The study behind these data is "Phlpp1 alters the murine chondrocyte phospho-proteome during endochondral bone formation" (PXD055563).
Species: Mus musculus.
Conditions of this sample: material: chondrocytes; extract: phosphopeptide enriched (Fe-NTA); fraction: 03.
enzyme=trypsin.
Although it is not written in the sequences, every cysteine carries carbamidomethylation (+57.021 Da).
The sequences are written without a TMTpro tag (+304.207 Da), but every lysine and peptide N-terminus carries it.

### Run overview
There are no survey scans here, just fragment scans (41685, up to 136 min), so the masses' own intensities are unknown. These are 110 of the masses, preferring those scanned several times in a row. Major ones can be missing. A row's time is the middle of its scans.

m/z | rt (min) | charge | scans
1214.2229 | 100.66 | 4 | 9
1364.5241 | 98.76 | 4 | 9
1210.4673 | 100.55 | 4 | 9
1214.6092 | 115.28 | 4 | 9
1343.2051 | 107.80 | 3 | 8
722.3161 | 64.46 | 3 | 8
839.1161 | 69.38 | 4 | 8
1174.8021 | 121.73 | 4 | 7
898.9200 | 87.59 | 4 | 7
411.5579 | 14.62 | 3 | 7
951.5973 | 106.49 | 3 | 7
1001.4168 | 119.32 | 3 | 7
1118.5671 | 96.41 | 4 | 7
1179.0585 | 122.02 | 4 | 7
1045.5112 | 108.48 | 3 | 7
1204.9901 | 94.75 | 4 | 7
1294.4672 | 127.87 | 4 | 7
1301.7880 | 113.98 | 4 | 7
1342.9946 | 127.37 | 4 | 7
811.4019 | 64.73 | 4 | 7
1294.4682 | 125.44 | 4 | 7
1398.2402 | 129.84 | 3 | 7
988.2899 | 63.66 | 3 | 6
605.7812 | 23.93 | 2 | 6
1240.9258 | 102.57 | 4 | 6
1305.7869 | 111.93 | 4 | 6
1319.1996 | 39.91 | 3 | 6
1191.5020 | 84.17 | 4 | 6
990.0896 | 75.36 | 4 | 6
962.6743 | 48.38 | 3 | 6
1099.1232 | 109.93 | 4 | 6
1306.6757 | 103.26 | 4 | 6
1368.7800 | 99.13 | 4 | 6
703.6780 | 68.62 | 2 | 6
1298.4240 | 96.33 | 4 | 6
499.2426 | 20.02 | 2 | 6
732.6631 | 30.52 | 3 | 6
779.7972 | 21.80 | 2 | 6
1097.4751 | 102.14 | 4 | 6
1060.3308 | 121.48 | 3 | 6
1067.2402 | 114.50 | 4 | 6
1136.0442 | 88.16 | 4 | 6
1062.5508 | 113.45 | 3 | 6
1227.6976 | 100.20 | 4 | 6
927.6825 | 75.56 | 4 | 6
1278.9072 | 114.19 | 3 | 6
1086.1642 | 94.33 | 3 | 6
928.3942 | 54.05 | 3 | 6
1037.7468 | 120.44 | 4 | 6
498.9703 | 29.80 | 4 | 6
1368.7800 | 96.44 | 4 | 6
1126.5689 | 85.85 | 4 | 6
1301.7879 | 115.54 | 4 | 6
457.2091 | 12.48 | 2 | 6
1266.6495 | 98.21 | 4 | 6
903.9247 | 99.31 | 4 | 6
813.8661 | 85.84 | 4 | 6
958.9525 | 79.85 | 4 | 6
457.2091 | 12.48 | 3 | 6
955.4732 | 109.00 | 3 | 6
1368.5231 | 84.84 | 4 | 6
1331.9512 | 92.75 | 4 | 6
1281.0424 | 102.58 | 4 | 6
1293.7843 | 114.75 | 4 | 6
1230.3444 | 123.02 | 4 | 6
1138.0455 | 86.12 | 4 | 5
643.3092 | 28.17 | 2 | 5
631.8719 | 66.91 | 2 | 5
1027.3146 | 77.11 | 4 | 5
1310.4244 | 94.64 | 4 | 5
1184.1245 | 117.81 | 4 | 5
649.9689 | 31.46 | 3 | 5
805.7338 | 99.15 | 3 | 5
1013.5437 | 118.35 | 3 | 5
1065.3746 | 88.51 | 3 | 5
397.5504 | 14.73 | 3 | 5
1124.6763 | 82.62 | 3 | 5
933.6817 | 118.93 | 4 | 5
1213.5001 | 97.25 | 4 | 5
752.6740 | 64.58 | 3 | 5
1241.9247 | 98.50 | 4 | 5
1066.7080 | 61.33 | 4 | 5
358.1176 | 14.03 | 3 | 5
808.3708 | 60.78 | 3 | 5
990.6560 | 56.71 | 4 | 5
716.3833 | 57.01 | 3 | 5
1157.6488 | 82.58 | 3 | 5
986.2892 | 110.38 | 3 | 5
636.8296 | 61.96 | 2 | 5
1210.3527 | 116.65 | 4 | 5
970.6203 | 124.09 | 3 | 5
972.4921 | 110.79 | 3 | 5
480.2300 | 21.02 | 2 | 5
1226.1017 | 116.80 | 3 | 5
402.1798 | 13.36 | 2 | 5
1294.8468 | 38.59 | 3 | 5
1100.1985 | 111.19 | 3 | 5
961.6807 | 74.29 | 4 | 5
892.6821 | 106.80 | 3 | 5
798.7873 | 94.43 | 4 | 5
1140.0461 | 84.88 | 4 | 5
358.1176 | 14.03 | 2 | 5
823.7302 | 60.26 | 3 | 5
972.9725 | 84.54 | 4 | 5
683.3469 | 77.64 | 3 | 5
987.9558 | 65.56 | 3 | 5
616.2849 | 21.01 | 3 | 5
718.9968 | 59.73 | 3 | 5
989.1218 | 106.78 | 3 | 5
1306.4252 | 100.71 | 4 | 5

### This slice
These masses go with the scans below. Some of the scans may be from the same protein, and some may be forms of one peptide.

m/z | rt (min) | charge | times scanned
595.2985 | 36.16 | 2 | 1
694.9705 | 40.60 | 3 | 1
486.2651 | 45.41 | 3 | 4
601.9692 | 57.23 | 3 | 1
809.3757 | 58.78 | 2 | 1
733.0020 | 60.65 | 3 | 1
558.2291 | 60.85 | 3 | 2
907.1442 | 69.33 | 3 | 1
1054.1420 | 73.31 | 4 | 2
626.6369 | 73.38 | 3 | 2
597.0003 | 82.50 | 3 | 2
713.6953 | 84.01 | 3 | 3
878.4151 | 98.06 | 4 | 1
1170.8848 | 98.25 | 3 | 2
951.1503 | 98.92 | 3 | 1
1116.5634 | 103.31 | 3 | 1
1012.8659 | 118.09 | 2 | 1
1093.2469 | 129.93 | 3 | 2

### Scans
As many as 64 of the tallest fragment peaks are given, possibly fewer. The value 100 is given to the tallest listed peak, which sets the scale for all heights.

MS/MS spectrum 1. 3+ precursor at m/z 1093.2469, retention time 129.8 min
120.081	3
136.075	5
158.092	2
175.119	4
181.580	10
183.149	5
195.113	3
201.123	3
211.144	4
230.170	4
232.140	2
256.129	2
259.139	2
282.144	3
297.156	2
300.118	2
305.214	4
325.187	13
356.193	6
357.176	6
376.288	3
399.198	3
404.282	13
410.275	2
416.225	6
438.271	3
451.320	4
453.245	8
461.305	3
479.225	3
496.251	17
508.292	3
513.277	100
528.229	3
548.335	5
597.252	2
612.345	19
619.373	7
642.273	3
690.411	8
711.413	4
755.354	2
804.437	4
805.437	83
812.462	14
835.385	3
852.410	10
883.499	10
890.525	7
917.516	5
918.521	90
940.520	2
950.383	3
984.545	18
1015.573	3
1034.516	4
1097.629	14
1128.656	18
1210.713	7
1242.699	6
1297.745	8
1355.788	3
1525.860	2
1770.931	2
Matched peaks: 175.119 (y1 +R), 232.140 (y2 +G), 416.225 (y4 +PS), 513.277 (y5 +P), 612.345 (y6 +V), 711.413 (y7 +V), 812.462 (y8 +T), 883.499 (y9 +A), 984.545 (y10 +T), 1097.629 (y11 +L), 1210.713 (y12 +L), 1297.745 (y13 +S), 1525.860 (y15 +DL), 404.282 (b1 +V), 461.305 (b2 +G), 548.335 (b3 +S), 619.373 (b4 +A), 690.411 (b5 +A), 805.437 (b6 +D), 918.521 (b7 +I), 1015.573 (b8 +P), 1128.656 (b9 +I), 1242.699 (b10 +N), 1355.788 (b11 +I), 158.092 (y1-NH3), 399.198 (y4-NH3), 496.251 (y5-NH3), 376.288 (a1), 890.525 (a7), 183.149 (internal IP-CO), 195.113 (internal PP), 201.123 (internal LS), 211.144 (internal IP), 282.144 (internal PPS), 325.187 (internal PIN), 438.271 (internal IPIN), 305.214 (whole tag)
Ranking:
#1 VGSAADIPINIS(+79.97)ETDLSLLTATVVPPSGR - 0.65
#2 VGSAADIPINISET(+79.97)DLSLLTATVVPPSGR - 0.30
These differ only in where the modification sits.

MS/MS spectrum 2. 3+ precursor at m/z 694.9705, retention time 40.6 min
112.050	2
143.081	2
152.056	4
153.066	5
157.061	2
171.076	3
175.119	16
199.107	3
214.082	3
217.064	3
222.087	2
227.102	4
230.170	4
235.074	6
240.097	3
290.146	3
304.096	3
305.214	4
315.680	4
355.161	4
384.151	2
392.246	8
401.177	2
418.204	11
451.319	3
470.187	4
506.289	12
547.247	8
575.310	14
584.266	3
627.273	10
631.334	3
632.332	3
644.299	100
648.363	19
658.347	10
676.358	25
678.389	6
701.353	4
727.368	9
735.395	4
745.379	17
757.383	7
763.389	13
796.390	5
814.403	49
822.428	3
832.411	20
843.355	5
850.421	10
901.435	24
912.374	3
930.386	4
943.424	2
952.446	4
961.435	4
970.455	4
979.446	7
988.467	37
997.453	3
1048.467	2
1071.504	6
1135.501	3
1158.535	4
Matched peaks: 175.119 (y1 +R), 290.146 (y2 +D), 418.204 (y3 +Q), 547.247 (y4 +E), 644.299 (y5 +P), 757.383 (y6 +L), 814.403 (y7 +G), 901.435 (y8 +S), 988.467 (y9 +S), 1135.501 (y10 +M(+15.99)), 392.246 (b1 +S), 506.289 (b2 +N), 401.177 (y3-NH3), 627.273 (y5-NH3), 796.390 (y7-H2O), 970.455 (y9-H2O), 1071.504 (y10-CH4SO), 1158.535 (y11-CH4SO), 575.310 (b3-H3PO4), 676.358 (b4-H3PO4), 763.389 (b5-H3PO4), 843.355 (b5-H2O), 850.421 (b6-H3PO4), 930.386 (b6-H2O), 997.453 (b7-H3PO4), 199.107 (internal PE-CO), 217.064 (internal SM(+15.99)-H2O), 227.102 (internal PE), 235.074 (internal SM(+15.99)), 355.161 (internal PEQ), 470.187 (internal PEQD), 305.214 (whole tag)
Ranking:
#1 SNS(+79.97)TSSM(+15.99)SSGLPEQDR - 0.90

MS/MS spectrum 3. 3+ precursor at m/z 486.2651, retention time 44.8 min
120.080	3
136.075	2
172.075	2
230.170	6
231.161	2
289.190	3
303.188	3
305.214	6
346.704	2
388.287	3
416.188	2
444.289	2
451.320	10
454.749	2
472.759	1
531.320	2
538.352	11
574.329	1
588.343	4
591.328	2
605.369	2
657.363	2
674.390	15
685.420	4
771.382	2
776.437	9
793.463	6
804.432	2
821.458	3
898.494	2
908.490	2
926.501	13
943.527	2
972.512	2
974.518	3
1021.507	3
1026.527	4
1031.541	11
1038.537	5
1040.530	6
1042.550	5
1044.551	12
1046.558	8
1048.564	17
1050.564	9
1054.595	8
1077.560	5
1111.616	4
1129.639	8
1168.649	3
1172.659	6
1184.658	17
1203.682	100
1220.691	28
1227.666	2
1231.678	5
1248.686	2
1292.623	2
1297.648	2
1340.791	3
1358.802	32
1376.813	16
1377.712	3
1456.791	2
Matched peaks: 451.320 (y1 +K), 538.352 (y2 +S), 685.420 (y3 +F), 231.161 (b1++ +R), 605.369 (b3 +SG), 303.188 (b3++), 898.494 (y6-H3PO4), 531.320 (b2-NH3), 588.343 (b3-NH3), 674.390 (b4-H3PO4), 821.458 (b5-H3PO4), 908.490 (b6-H3PO4), 454.749 (b6-H3PO4++), 120.080 (imm. F), 305.214 (whole tag)
Ranking:
#1 RSGS(+79.97)FSK - 0.90

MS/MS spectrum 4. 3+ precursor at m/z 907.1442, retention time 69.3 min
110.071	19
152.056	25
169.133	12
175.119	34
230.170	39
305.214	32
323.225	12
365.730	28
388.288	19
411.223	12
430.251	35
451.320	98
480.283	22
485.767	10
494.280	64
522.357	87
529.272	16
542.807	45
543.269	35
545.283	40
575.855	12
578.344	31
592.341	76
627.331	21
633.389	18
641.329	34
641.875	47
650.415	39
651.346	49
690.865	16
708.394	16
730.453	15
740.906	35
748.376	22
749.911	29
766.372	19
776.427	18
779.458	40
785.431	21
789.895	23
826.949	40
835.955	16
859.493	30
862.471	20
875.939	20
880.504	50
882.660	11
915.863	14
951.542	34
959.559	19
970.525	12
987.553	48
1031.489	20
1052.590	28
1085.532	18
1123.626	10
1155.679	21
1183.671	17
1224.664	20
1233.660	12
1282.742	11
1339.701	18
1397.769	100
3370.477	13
Matched peaks: 451.320 (y1 +K), 522.357 (y2 +A), 650.415 (y3 +Q), 779.458 (y4 +E), 880.504 (y5 +T), 951.542 (y6 +A), 1052.590 (y7 +T), 1123.626 (y8 +A), 1224.664 (y9 +T), 1339.701 (y10 +D), 1085.532 (b6), 543.269 (b6++), 641.329 (b8++ +PV), 690.865 (b9++ +V), 748.376 (b10++ +D), 633.389 (y3-NH3), 730.453 (b4-H3PO4), 365.730 (b4-H3PO4++), 859.493 (b5-H3PO4), 430.251 (b5-H3PO4++), 987.553 (b6-H3PO4), 494.280 (b6-H3PO4++), 542.807 (b7-H3PO4++), 1183.671 (b8-H3PO4), 592.341 (b8-H3PO4++), 1282.742 (b9-H3PO4), 641.875 (b9-H3PO4++), 1397.769 (b10-H3PO4), 749.911 (b11-H3PO4++), 789.895 (b11-H2O++), 785.431 (b12-H3PO4++), 835.955 (b13-H3PO4++), 875.939 (b13-H2O++), 411.223 (internal PVVD), 305.214 (whole tag)
Ranking:
#1 RSLS(+79.97)EQPVVDTATATEQAK - 0.75
#2 RS(+79.97)LSEQPVVDTATATEQAK - 0.20
These differ only in where the modification sits.

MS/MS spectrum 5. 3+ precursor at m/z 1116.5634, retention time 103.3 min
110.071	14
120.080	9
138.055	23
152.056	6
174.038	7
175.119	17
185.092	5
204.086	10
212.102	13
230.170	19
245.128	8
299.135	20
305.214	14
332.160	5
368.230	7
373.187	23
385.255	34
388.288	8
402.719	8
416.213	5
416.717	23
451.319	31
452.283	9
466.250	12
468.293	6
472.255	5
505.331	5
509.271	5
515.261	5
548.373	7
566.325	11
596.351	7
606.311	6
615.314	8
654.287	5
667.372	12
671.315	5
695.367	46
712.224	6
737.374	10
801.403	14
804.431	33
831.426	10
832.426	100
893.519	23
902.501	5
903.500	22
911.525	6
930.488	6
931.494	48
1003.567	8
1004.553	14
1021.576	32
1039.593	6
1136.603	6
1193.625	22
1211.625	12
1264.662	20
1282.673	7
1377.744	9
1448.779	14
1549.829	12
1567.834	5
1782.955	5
Matched peaks: 175.119 (y1 +R), 385.255 (y3 +PL), 452.283 (b1 +F), 566.325 (b3 +GG), 695.367 (b4 +E), 832.426 (b5 +H), 416.717 (b5++), 931.494 (b6 +V), 466.250 (b6++), 615.314 (b9++ +PNS), 737.374 (b11++ +PF), 801.403 (b12++ +Q), 368.230 (y3-NH3), 468.293 (y4-H3PO4), 596.351 (y5-H3PO4), 893.519 (y8-H3PO4), 1021.576 (y9-H3PO4), 1136.603 (y10-H3PO4), 1193.625 (y11-H3PO4), 1264.662 (y12-H3PO4), 1377.744 (y13-H3PO4), 1448.779 (y14-H3PO4), 1549.829 (y15-H3PO4), 606.311 (b9-H2O++), 667.372 (a4), 804.431 (a5), 903.500 (a6), 185.092 (internal SP), 212.102 (internal PN), 245.128 (internal PF), 299.135 (internal PNS), 332.160 (internal SPF), 373.187 (internal PFQ), 472.255 (internal PFQV), 671.315 (internal PNSPFQ), 110.071 (imm. H), 120.080 (imm. F), 305.214 (whole tag)
Ranking:
#1 FGGEHVPNSPFQVTALAGDQPTVQT(+79.97)PLR - 0.99

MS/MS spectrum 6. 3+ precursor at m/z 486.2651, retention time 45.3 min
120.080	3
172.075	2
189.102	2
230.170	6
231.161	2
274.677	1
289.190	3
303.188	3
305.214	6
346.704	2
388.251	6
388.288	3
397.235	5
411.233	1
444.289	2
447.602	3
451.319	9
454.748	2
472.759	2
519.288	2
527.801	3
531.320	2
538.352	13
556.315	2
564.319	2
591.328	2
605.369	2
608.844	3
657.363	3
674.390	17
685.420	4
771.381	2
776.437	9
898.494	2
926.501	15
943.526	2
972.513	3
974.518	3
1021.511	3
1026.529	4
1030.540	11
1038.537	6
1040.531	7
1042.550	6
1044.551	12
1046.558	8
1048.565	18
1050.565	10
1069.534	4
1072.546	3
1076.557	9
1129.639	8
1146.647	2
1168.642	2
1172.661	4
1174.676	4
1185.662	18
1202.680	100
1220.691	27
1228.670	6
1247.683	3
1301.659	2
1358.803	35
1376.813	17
The same precursor as scan 3. Shared peaks include scan 3's b1++, b3, b3++, y1, y2 and y3.
Matched peaks: 451.319 (y1 +K), 538.352 (y2 +S), 685.420 (y3 +F), 231.161 (b1++ +R), 274.677 (b2++ +S), 605.369 (b3 +G), 303.188 (b3++), 898.494 (y6-H3PO4), 531.320 (b2-NH3), 674.390 (b4-H3PO4), 411.233 (b5-H3PO4++), 454.748 (b6-H3PO4++), 120.080 (imm. F), 305.214 (whole tag)
Ranking:
#1 RSGS(+79.97)FSK - 0.90

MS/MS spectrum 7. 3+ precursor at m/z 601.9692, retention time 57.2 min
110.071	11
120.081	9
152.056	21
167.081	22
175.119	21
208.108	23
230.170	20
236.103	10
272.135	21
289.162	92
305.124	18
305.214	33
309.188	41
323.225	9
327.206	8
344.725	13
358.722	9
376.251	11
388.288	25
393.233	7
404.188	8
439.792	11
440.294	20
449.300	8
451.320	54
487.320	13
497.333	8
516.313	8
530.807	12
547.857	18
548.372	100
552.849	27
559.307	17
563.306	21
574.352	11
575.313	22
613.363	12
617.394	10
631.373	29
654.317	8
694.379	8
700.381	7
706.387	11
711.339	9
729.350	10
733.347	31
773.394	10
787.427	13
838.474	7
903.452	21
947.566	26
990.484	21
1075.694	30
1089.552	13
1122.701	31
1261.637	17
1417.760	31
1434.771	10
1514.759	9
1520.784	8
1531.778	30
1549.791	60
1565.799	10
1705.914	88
Matched peaks: 175.119 (y1 +R), 289.162 (y2 +N), 404.188 (y3 +D), 733.347 (y6 +SLE), 903.452 (y8 +GI), 990.484 (y9 +S), 1089.552 (y10 +V), 272.135 (y2-NH3), 309.188 (b3-H3PO4++), 358.722 (b4-H3PO4++), 530.807 (b8-H3PO4++), 1417.760 (b11-H3PO4), 305.214 (whole tag)
Ranking:
#1 RSS(+79.97)VSGISLEDNR - 0.85
#2 RS(+79.97)SVSGISLEDNR - 0.15
These differ only in where the modification sits.

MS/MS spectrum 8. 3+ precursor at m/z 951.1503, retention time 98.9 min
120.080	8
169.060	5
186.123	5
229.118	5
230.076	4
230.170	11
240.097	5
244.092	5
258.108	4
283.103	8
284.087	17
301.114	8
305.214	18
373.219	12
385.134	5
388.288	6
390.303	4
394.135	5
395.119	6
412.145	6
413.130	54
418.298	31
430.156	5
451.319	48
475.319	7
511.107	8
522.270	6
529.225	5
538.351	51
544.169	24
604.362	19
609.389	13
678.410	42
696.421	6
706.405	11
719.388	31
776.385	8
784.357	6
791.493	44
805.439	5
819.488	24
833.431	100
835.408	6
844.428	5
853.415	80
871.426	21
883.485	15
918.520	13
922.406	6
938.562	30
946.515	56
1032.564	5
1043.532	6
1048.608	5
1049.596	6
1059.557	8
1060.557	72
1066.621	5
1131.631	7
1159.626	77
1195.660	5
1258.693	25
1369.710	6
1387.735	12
Matched peaks: 451.319 (y1 +K), 538.351 (y2 +S), 609.389 (y3 +A), 776.385 (y4 +S(+79.97)), 418.298 (b1 +L), 475.319 (b2 +G), 604.362 (b3 +E), 719.388 (b4 +D), 833.431 (b5 +N), 946.515 (b6 +I), 1060.557 (b7 +N), 1159.626 (b8 +V), 1258.693 (b9 +V), 1387.735 (b10 +E), 678.410 (y4-H3PO4), 791.493 (y5-H3PO4), 938.562 (y6-H3PO4), 1066.621 (y7-H3PO4), 1195.660 (y8-H3PO4), 1043.532 (b7-NH3), 390.303 (a1), 805.439 (a5), 918.520 (a6), 1032.564 (a7), 1131.631 (a8), 229.118 (internal VE), 230.076 (internal DN), 240.097 (internal EQ-H2O), 244.092 (internal NE), 258.108 (internal EQ), 283.103 (internal EGN-H2O), 301.114 (internal EGN), 430.156 (internal EGNE), 120.080 (imm. F), 305.214 (whole tag)
Ranking:
#1 LGEDNINVVEGNEQFIS(+79.97)ASK - 0.99

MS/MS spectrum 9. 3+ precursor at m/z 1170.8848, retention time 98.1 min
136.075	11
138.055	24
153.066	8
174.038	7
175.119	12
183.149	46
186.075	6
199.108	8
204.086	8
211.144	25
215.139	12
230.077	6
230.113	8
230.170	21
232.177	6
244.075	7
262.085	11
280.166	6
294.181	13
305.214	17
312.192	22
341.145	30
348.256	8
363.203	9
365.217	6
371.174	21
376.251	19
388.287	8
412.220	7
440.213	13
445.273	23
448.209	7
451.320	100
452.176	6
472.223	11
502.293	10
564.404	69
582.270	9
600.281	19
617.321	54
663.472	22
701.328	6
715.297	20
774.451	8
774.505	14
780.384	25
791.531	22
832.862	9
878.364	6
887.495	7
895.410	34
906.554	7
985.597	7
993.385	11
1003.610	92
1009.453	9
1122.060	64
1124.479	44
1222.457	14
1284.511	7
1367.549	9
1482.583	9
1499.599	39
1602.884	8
Matched peaks: 451.320 (y1 +K), 564.404 (y2 +I), 663.472 (y3 +V), 791.531 (y4 +Q), 906.554 (y5 +D), 1003.610 (y6 +P), 1602.884 (y11), 376.251 (b1 +A), 715.297 (b4 +S(+79.97)GD), 878.364 (b5 +Y), 993.385 (b6 +D), 1222.457 (b8 +ND), 774.505 (y4-NH3), 985.597 (y6-H2O), 445.273 (b2-H3PO4), 502.293 (b3-H3PO4), 617.321 (b4-H3PO4), 780.384 (b5-H3PO4), 895.410 (b6-H3PO4), 1009.453 (b7-H3PO4), 1124.479 (b8-H3PO4), 1284.511 (b9-H3PO4), 1499.599 (b11-H3PO4), 348.256 (a1), 183.149 (internal PI-CO), 199.108 (internal TP), 211.144 (internal PI), 215.139 (internal IT), 230.077 (internal DN), 230.113 (internal TQ), 244.075 (internal CT-H2O), 262.085 (internal CT), 294.181 (internal PIT-H2O), 312.192 (internal PIT), 341.145 (internal QPD), 371.174 (internal PLC), 440.213 (internal PDQV), 472.223 (internal TPLC), 600.281 (internal PLCTQ), 136.075 (imm. Y), 305.214 (whole tag)
Ranking:
#1 AS(+79.97)GDYDNDCTNPITPLCTQPDQVIK - 0.99

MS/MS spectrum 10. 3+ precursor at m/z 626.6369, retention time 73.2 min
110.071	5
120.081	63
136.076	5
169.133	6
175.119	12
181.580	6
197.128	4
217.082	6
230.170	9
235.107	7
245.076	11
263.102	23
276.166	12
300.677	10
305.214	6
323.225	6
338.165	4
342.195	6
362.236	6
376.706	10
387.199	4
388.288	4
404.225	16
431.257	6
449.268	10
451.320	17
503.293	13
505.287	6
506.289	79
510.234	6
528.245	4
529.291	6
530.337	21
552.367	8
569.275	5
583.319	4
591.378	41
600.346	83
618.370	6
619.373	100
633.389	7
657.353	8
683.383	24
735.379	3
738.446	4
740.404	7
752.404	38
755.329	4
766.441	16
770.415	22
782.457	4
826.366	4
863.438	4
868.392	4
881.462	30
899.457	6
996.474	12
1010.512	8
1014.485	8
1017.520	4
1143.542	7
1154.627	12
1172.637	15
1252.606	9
Matched peaks: 175.119 (y1 +R), 276.166 (y2 +T), 404.225 (y3 +Q), 503.293 (y4 +V), 600.346 (y5 +P), 300.677 (y5++), 868.392 (y7 +ST(+79.97)), 362.236 (b1 +G), 449.268 (b2 +S), 506.289 (b3 +G), 619.373 (b4 +I), 766.441 (b5 +F), 881.462 (b6 +D), 1010.512 (b7 +E), 387.199 (y3-NH3), 583.319 (y5-NH3), 683.383 (y6-H3PO4), 342.195 (y6-H3PO4++), 770.415 (y7-H3PO4), 899.457 (y8-H3PO4), 1014.485 (y9-H3PO4), 431.257 (b2-H2O), 591.378 (a4), 738.446 (a5), 169.133 (internal PV-CO), 197.128 (internal PV), 217.082 (internal ES), 235.107 (internal FD-CO), 245.076 (internal DE), 263.102 (internal FD), 120.081 (imm. F), 305.214 (whole tag)
Ranking:
#1 GSGIFDEST(+79.97)PVQTR - 0.98

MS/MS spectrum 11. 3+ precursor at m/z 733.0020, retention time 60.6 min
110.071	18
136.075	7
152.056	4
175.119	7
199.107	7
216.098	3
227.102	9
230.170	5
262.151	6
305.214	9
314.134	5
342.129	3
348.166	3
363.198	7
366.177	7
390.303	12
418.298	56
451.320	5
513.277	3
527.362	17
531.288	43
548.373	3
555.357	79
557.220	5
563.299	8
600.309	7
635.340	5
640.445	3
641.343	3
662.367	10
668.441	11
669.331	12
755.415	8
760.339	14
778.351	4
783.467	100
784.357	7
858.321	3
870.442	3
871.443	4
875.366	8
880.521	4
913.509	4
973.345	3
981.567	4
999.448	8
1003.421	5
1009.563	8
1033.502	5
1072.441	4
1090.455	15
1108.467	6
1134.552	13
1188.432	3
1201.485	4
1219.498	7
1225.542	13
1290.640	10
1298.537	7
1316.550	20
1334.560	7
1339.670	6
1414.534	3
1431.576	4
Matched peaks: 175.119 (y1 +R), 262.151 (y2 +S), 363.198 (y3 +T), 531.288 (y5 +PA), 858.321 (y7 +CS(+79.97)), 973.345 (y8 +D), 1188.432 (y10 +SQ), 1414.534 (y12 +PE), 418.298 (b1 +I), 555.357 (b2 +H), 668.441 (b3 +I), 783.467 (b4 +D), 880.521 (b5 +P), 1009.563 (b6 +E), 1339.670 (b9 +SQD), 513.277 (y5-H2O), 600.309 (y6-H3PO4), 760.339 (y7-H3PO4), 875.366 (y8-H3PO4), 1003.421 (y9-H3PO4), 1090.455 (y10-H3PO4), 1219.498 (y11-H3PO4), 1316.550 (y12-H3PO4), 1431.576 (y13-H3PO4), 390.303 (a1), 527.362 (a2), 640.445 (a3), 981.567 (a6), 199.107 (internal PE-CO), 216.098 (internal SQ), 227.102 (internal PE), 314.134 (internal PES), 342.129 (internal DPE), 366.177 (internal HID), 557.220 (internal PESQD), 110.071 (imm. H), 305.214 (whole tag)
Ranking:
#1 IHIDPESQDCS(+79.97)PATSR - 0.99

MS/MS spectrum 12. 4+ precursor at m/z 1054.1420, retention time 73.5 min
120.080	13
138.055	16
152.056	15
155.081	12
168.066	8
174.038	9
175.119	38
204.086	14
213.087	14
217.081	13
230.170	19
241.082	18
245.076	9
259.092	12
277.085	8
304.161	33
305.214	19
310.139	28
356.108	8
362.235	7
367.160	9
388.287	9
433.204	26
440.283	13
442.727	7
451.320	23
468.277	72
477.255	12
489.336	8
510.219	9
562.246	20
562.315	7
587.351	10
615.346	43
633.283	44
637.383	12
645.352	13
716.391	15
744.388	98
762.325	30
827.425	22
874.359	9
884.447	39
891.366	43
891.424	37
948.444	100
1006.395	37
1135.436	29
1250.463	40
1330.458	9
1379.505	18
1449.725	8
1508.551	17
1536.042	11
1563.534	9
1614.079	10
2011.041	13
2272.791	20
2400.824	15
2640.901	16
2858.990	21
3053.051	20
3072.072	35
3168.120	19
Matched peaks: none made
Ranking: unassigned

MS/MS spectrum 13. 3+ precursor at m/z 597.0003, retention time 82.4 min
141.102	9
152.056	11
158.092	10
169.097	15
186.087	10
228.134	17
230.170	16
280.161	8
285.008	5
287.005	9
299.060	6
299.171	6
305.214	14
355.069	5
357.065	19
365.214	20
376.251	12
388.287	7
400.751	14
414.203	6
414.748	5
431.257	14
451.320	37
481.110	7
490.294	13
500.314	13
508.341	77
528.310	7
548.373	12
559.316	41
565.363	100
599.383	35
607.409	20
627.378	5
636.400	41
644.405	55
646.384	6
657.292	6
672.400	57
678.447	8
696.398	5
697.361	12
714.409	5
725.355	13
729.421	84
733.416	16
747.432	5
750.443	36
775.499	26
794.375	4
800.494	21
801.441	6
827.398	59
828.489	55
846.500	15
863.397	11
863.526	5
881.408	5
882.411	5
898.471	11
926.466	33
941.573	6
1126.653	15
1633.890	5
Matched peaks: 451.320 (y1 +K), 508.341 (y2 +G), 565.363 (y3 +G), 636.400 (y4 +A), 750.443 (y5 +N), 863.526 (y6 +L), 376.251 (b1 +A), 490.294 (b2 +N), 657.292 (b3 +S(+79.97)), 827.398 (b5 +LG), 926.466 (b6 +V), 733.416 (y5-NH3), 846.500 (y6-NH3), 559.316 (b3-H3PO4), 672.400 (b4-H3PO4), 729.421 (b5-H3PO4), 828.489 (b6-H3PO4), 941.573 (b7-H3PO4), 1126.653 (b9-H3PO4), 898.471 (a6), 158.092 (internal NA-CO), 186.087 (internal NA), 228.134 (internal LN), 299.171 (internal LNA), 305.214 (whole tag)
Ranking:
#1 ANS(+79.97)LGVLNAGGK - 0.99

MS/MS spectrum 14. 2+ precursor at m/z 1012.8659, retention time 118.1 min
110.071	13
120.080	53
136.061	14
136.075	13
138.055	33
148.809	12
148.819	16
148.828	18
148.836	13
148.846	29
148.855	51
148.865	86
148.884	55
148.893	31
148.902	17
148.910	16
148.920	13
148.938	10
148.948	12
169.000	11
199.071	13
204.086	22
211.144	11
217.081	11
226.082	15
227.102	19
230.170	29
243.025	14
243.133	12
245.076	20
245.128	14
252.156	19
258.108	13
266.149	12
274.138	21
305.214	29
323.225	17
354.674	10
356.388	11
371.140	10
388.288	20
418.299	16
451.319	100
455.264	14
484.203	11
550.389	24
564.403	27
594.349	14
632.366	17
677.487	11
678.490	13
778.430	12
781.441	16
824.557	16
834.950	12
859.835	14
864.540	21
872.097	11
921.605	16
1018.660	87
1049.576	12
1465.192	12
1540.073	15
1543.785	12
Matched peaks: none made
Ranking: no confident match

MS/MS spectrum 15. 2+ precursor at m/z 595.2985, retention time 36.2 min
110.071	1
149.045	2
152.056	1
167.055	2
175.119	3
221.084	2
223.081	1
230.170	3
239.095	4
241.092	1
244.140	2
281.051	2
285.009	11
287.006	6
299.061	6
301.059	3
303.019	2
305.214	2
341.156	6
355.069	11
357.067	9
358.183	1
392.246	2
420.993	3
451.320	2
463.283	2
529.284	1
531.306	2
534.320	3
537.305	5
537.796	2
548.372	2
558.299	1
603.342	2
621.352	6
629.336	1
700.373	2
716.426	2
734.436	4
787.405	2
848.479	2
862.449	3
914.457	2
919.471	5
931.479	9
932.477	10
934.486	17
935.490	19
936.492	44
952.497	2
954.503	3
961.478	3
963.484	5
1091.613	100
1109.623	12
Matched peaks: 175.119 (y1 +R), 392.246 (b1 +S), 463.283 (b2 +A), 534.320 (b3 +A), 621.352 (b4 +S), 734.436 (b5 +L), 848.479 (b6 +N), 244.140 (y2-H3PO4), 358.183 (y3-H3PO4), 558.299 (y5-H3PO4), 629.336 (y6-H3PO4), 700.373 (y7-H3PO4), 603.342 (b4-H2O), 716.426 (b5-H2O), 305.214 (whole tag)
Ranking:
#1 SAASLNS(+79.97)R - 0.90

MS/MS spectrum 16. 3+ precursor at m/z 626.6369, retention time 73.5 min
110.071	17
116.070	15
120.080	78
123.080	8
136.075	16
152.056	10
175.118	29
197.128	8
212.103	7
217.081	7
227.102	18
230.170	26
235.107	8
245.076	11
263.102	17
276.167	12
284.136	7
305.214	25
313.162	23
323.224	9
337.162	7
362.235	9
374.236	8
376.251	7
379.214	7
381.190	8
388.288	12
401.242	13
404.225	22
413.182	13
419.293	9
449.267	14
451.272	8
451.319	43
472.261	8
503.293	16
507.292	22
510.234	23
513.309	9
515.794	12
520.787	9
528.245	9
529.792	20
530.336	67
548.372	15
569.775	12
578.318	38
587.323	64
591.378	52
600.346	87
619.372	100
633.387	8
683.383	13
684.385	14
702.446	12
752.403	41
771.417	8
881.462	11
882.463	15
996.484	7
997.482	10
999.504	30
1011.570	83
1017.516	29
The same precursor as scan 10 and at about the same time. Recurring here: that scan's b2, b4, b6, y1, y2, y3, y4 and y5.
Matched peaks: 175.118 (y1 +R), 276.167 (y2 +T), 404.225 (y3 +Q), 503.293 (y4 +V), 600.346 (y5 +P), 362.235 (b1 +G), 449.267 (b2 +S), 619.372 (b4 +GI), 881.462 (b6 +FD), 683.383 (y6-H3PO4), 591.378 (a4), 120.080 (imm. F), 305.214 (whole tag)
Ranking:
#1 GSGIFDEST(+79.97)PVQTR - 0.85
#2 GSGIFDES(+79.97)TPVQTR - 0.15
These differ only in where the modification sits.

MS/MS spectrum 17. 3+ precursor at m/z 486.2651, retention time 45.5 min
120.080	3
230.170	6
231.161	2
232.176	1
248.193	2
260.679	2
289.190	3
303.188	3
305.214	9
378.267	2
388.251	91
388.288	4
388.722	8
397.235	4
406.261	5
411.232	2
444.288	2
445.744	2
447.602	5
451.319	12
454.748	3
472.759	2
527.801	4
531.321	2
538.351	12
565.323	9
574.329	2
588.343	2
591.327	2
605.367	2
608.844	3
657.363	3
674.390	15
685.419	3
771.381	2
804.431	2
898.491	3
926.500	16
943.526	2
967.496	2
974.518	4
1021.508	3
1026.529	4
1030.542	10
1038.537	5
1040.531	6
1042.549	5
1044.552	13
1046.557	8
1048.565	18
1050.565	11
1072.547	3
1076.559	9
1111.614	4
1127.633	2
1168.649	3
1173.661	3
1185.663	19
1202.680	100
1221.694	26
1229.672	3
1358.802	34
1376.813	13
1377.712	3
Same precursor as scan 3. Shared peaks include that scan's b1++, b3, b3++, y1, y2 and y3.
Matched peaks: 451.319 (y1 +K), 538.351 (y2 +S), 685.419 (y3 +F), 231.161 (b1++ +R), 605.367 (b3 +SG), 303.188 (b3++), 898.491 (y6-H3PO4), 531.321 (b2-NH3), 588.343 (b3-NH3), 674.390 (b4-H3PO4), 411.232 (b5-H3PO4++), 454.748 (b6-H3PO4++), 120.080 (imm. F), 305.214 (whole tag)
Ranking:
#1 RSGS(+79.97)FSK - 0.90

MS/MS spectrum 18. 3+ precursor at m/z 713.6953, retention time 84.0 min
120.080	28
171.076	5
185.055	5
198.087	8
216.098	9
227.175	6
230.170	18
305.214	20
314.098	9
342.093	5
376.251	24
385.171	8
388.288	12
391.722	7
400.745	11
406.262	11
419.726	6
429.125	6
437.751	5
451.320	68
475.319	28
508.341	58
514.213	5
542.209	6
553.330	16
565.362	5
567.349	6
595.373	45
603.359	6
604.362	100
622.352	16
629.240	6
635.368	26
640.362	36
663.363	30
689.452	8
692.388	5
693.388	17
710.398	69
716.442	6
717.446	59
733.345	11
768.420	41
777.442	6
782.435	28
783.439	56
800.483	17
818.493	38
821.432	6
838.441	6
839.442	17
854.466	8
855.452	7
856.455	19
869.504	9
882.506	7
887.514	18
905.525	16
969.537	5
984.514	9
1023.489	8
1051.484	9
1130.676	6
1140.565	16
Matched peaks: 451.320 (y1 +K), 508.341 (y2 +G), 595.373 (y3 +S), 710.398 (y4 +D), 839.442 (y5 +E), 376.251 (b1 +A), 475.319 (b2 +V), 604.362 (b3 +E), 717.446 (b4 +L), 818.493 (b5 +T), 905.525 (b6 +S), 692.388 (y4-H2O), 821.432 (y5-H2O), 1023.489 (y7-H3PO4), 800.483 (b5-H2O), 887.514 (b6-H2O), 689.452 (a4), 305.214 (whole tag)
Ranking:
#1 AVELTSLS(+79.97)DEDSGK - 0.98

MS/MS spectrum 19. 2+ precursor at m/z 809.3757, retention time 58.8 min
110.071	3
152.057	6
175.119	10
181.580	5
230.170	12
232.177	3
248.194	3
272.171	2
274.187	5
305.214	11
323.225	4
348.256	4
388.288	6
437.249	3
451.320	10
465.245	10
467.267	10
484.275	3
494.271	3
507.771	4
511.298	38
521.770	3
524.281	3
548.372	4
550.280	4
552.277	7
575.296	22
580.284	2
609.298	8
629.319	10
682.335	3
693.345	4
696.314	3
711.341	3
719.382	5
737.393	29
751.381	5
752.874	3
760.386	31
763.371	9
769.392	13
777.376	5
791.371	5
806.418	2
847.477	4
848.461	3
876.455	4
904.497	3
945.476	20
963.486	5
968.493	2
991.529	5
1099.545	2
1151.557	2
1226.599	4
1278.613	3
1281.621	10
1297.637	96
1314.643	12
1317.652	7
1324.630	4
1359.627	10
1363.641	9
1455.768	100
Matched peaks: 175.119 (y1 +R), 274.187 (y2 +V), 575.296 (y5 +PGM(+15.99)), 465.245 (b1 +C), 552.277 (b2 +S), 609.298 (b3 +G), 763.371 (b5 +PG), 876.455 (b6 +L), 511.298 (y5-CH4SO), 968.493 (y10-H3PO4), 945.476 (b7-H3PO4), 1099.545 (b9-H3PO4), 437.249 (a1), 524.281 (a2), 848.461 (a6), 760.386 (prec-H3PO4++), 777.376 (prec-CH4SO++), 305.214 (whole tag)
Ranking:
#1 CSGPGLS(+79.97)PGM(+15.99)VR - 0.99

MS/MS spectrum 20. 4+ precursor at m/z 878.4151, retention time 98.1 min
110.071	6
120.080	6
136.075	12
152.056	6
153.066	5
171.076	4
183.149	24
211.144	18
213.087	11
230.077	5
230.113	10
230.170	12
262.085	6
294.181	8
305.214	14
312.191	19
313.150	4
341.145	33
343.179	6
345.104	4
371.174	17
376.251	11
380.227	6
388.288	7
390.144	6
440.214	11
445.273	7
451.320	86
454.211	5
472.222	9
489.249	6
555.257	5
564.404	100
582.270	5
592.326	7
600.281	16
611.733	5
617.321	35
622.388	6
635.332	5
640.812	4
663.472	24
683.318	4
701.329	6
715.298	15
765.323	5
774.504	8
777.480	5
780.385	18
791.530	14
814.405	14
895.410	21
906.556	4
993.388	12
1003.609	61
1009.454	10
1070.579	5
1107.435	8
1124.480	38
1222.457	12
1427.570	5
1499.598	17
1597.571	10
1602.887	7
Same neutral mass as scan 9, in a different charge state and at about the same time. Recurring here: scan 9's b8, y1, y2, y3, y4, y5, y6 and y11.
Matched peaks: 451.320 (y1 +K), 564.404 (y2 +I), 663.472 (y3 +V), 791.530 (y4 +Q), 906.556 (y5 +D), 1003.609 (y6 +P), 1602.887 (y11), 376.251 (b1 +A), 715.298 (b4 +S(+79.97)GD), 993.388 (b6 +YD), 1107.435 (b7 +N), 1222.457 (b8 +D), 1597.571 (b11 +CTN), 774.504 (y4-NH3), 445.273 (b2-H3PO4), 617.321 (b4-H3PO4), 780.385 (b5-H3PO4), 895.410 (b6-H3PO4), 1009.454 (b7-H3PO4), 1124.480 (b8-H3PO4), 1499.598 (b11-H3PO4), 183.149 (internal PI-CO), 211.144 (internal PI), 213.087 (internal PD), 230.077 (internal DN), 230.113 (internal TQ), 262.085 (internal CT), 294.181 (internal PIT-H2O), 312.191 (internal PIT), 313.150 (internal TNP), 341.145 (internal QPD), 345.104 (internal DND), 371.174 (internal PLC), 390.144 (internal CTQ), 440.214 (internal PDQV), 472.222 (internal TPLC), 600.281 (internal PLCTQ), 136.075 (imm. Y), 305.214 (whole tag)
Ranking:
#1 AS(+79.97)GDYDNDCTNPITPLCTQPDQVIK - 0.99

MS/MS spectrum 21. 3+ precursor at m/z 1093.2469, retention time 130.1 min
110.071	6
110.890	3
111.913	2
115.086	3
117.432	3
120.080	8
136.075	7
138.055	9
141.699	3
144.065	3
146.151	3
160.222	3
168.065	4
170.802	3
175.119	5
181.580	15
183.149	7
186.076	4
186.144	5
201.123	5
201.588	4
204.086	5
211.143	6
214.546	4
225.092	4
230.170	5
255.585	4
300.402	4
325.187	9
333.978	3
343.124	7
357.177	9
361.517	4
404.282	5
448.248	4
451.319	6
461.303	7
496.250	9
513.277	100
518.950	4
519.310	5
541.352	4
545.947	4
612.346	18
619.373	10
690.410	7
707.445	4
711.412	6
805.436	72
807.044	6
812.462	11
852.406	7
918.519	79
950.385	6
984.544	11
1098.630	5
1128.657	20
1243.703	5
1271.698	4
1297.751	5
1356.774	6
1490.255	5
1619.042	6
Matched peaks: 175.119 (y1 +R), 513.277 (y5), 612.346 (y6 +V), 711.412 (y7 +V), 812.462 (y8 +T), 984.544 (y10 +TA), 1297.751 (y13 +SLL), 404.282 (b1 +V), 461.303 (b2 +G), 619.373 (b4 +SA), 690.410 (b5 +A), 805.436 (b6 +D), 918.519 (b7 +I), 1128.657 (b9 +PI), 496.250 (y5-NH3), 183.149 (internal IP-CO), 201.123 (internal LS), 211.143 (internal IP), 325.187 (internal PIN)
Ranking:
#1 VGSAADIPINIS(+79.97)ETDLSLLTATVVPPSGR - 0.55
#2 VGSAADIPINISET(+79.97)DLSLLTATVVPPSGR - 0.35
#3 VGSAADIPINISETDLS(+79.97)LLTATVVPPSGR - 0.05
These differ only in where the modification sits.

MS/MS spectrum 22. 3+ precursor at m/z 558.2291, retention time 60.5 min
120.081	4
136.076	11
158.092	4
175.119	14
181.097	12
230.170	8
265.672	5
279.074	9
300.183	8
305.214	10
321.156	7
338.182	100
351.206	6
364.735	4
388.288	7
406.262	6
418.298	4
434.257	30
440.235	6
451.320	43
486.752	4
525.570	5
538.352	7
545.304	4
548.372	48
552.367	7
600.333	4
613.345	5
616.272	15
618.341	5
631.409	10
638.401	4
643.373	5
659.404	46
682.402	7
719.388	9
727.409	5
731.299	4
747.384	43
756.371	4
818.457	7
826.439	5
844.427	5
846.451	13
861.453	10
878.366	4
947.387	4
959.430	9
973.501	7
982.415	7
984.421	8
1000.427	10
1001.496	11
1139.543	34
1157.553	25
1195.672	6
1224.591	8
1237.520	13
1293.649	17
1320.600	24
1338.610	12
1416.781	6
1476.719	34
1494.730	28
Matched peaks: none made
Ranking: unassigned

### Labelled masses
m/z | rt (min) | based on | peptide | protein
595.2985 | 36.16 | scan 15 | SAASLNS(+79.97)R | PRSS1 of Bos taurus, a contaminant
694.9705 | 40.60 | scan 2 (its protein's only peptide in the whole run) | SNS(+79.97)TSSM(+15.99)SSGLPEQDR | Abl2 (rests on one peptide)
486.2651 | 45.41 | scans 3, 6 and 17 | RSGS(+79.97)FSK | Klc1
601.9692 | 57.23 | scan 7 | RSS(+79.97)VSGISLEDNR (site uncertain) | Pdlim4
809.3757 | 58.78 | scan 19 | CSGPGLS(+79.97)PGM(+15.99)VR | Flna
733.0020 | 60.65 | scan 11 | IHIDPESQDCS(+79.97)PATSR | Pdlim4
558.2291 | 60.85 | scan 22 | no label | -
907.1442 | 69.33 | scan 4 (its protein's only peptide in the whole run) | RSLS(+79.97)EQPVVDTATATEQAK (site uncertain) | Nelfe (rests on one peptide)
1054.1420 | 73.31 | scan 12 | no label | -
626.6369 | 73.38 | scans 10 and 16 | GSGIFDEST(+79.97)PVQTR | Jpt2
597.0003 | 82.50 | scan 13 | ANS(+79.97)LGVLNAGGK | Klc1
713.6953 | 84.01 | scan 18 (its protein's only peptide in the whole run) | AVELTSLS(+79.97)DEDSGK | Snai1 (rests on one peptide)
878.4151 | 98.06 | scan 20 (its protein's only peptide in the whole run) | AS(+79.97)GDYDNDCTNPITPLCTQPDQVIK | Wdr48 (rests on one peptide)
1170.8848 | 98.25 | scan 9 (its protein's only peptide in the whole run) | AS(+79.97)GDYDNDCTNPITPLCTQPDQVIK | Wdr48 (rests on one peptide)
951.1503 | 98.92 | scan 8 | LGEDNINVVEGNEQFIS(+79.97)ASK | PRSS1 of Bos taurus, a contaminant
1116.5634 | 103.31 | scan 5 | FGGEHVPNSPFQVTALAGDQPTVQT(+79.97)PLR | Flna
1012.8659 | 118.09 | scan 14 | no label | -
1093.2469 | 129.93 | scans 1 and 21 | VGSAADIPINIS(+79.97)ETDLSLLTATVVPPSGR (site uncertain) | Flna

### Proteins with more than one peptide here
- Scans 1, 5, 19 and 21: 3 peptides of Filamin-A (Flna, Q8BTM8). These scans cover residues 1453-1464, 1726-1753 and 1965-1993 of its 2647 residues.
- Scans 3, 6, 13 and 17: 2 peptides of Kinesin light chain (Klc1, A0A5F8MPZ2). These scans cover residues 558-564 and 598-609 of its 637 residues.
- Scans 7 and 11: 2 peptides of PDZ and LIM domain protein 4 (Pdlim4, P70271). These scans cover residues 101-129 of its 330 residues.
- Scans 8 and 15: 2 peptides of Serine protease 1 (PRSS1, P00760, Bos taurus), a common contaminant. These scans cover residues 73-92 and 115-122 of its 246 residues.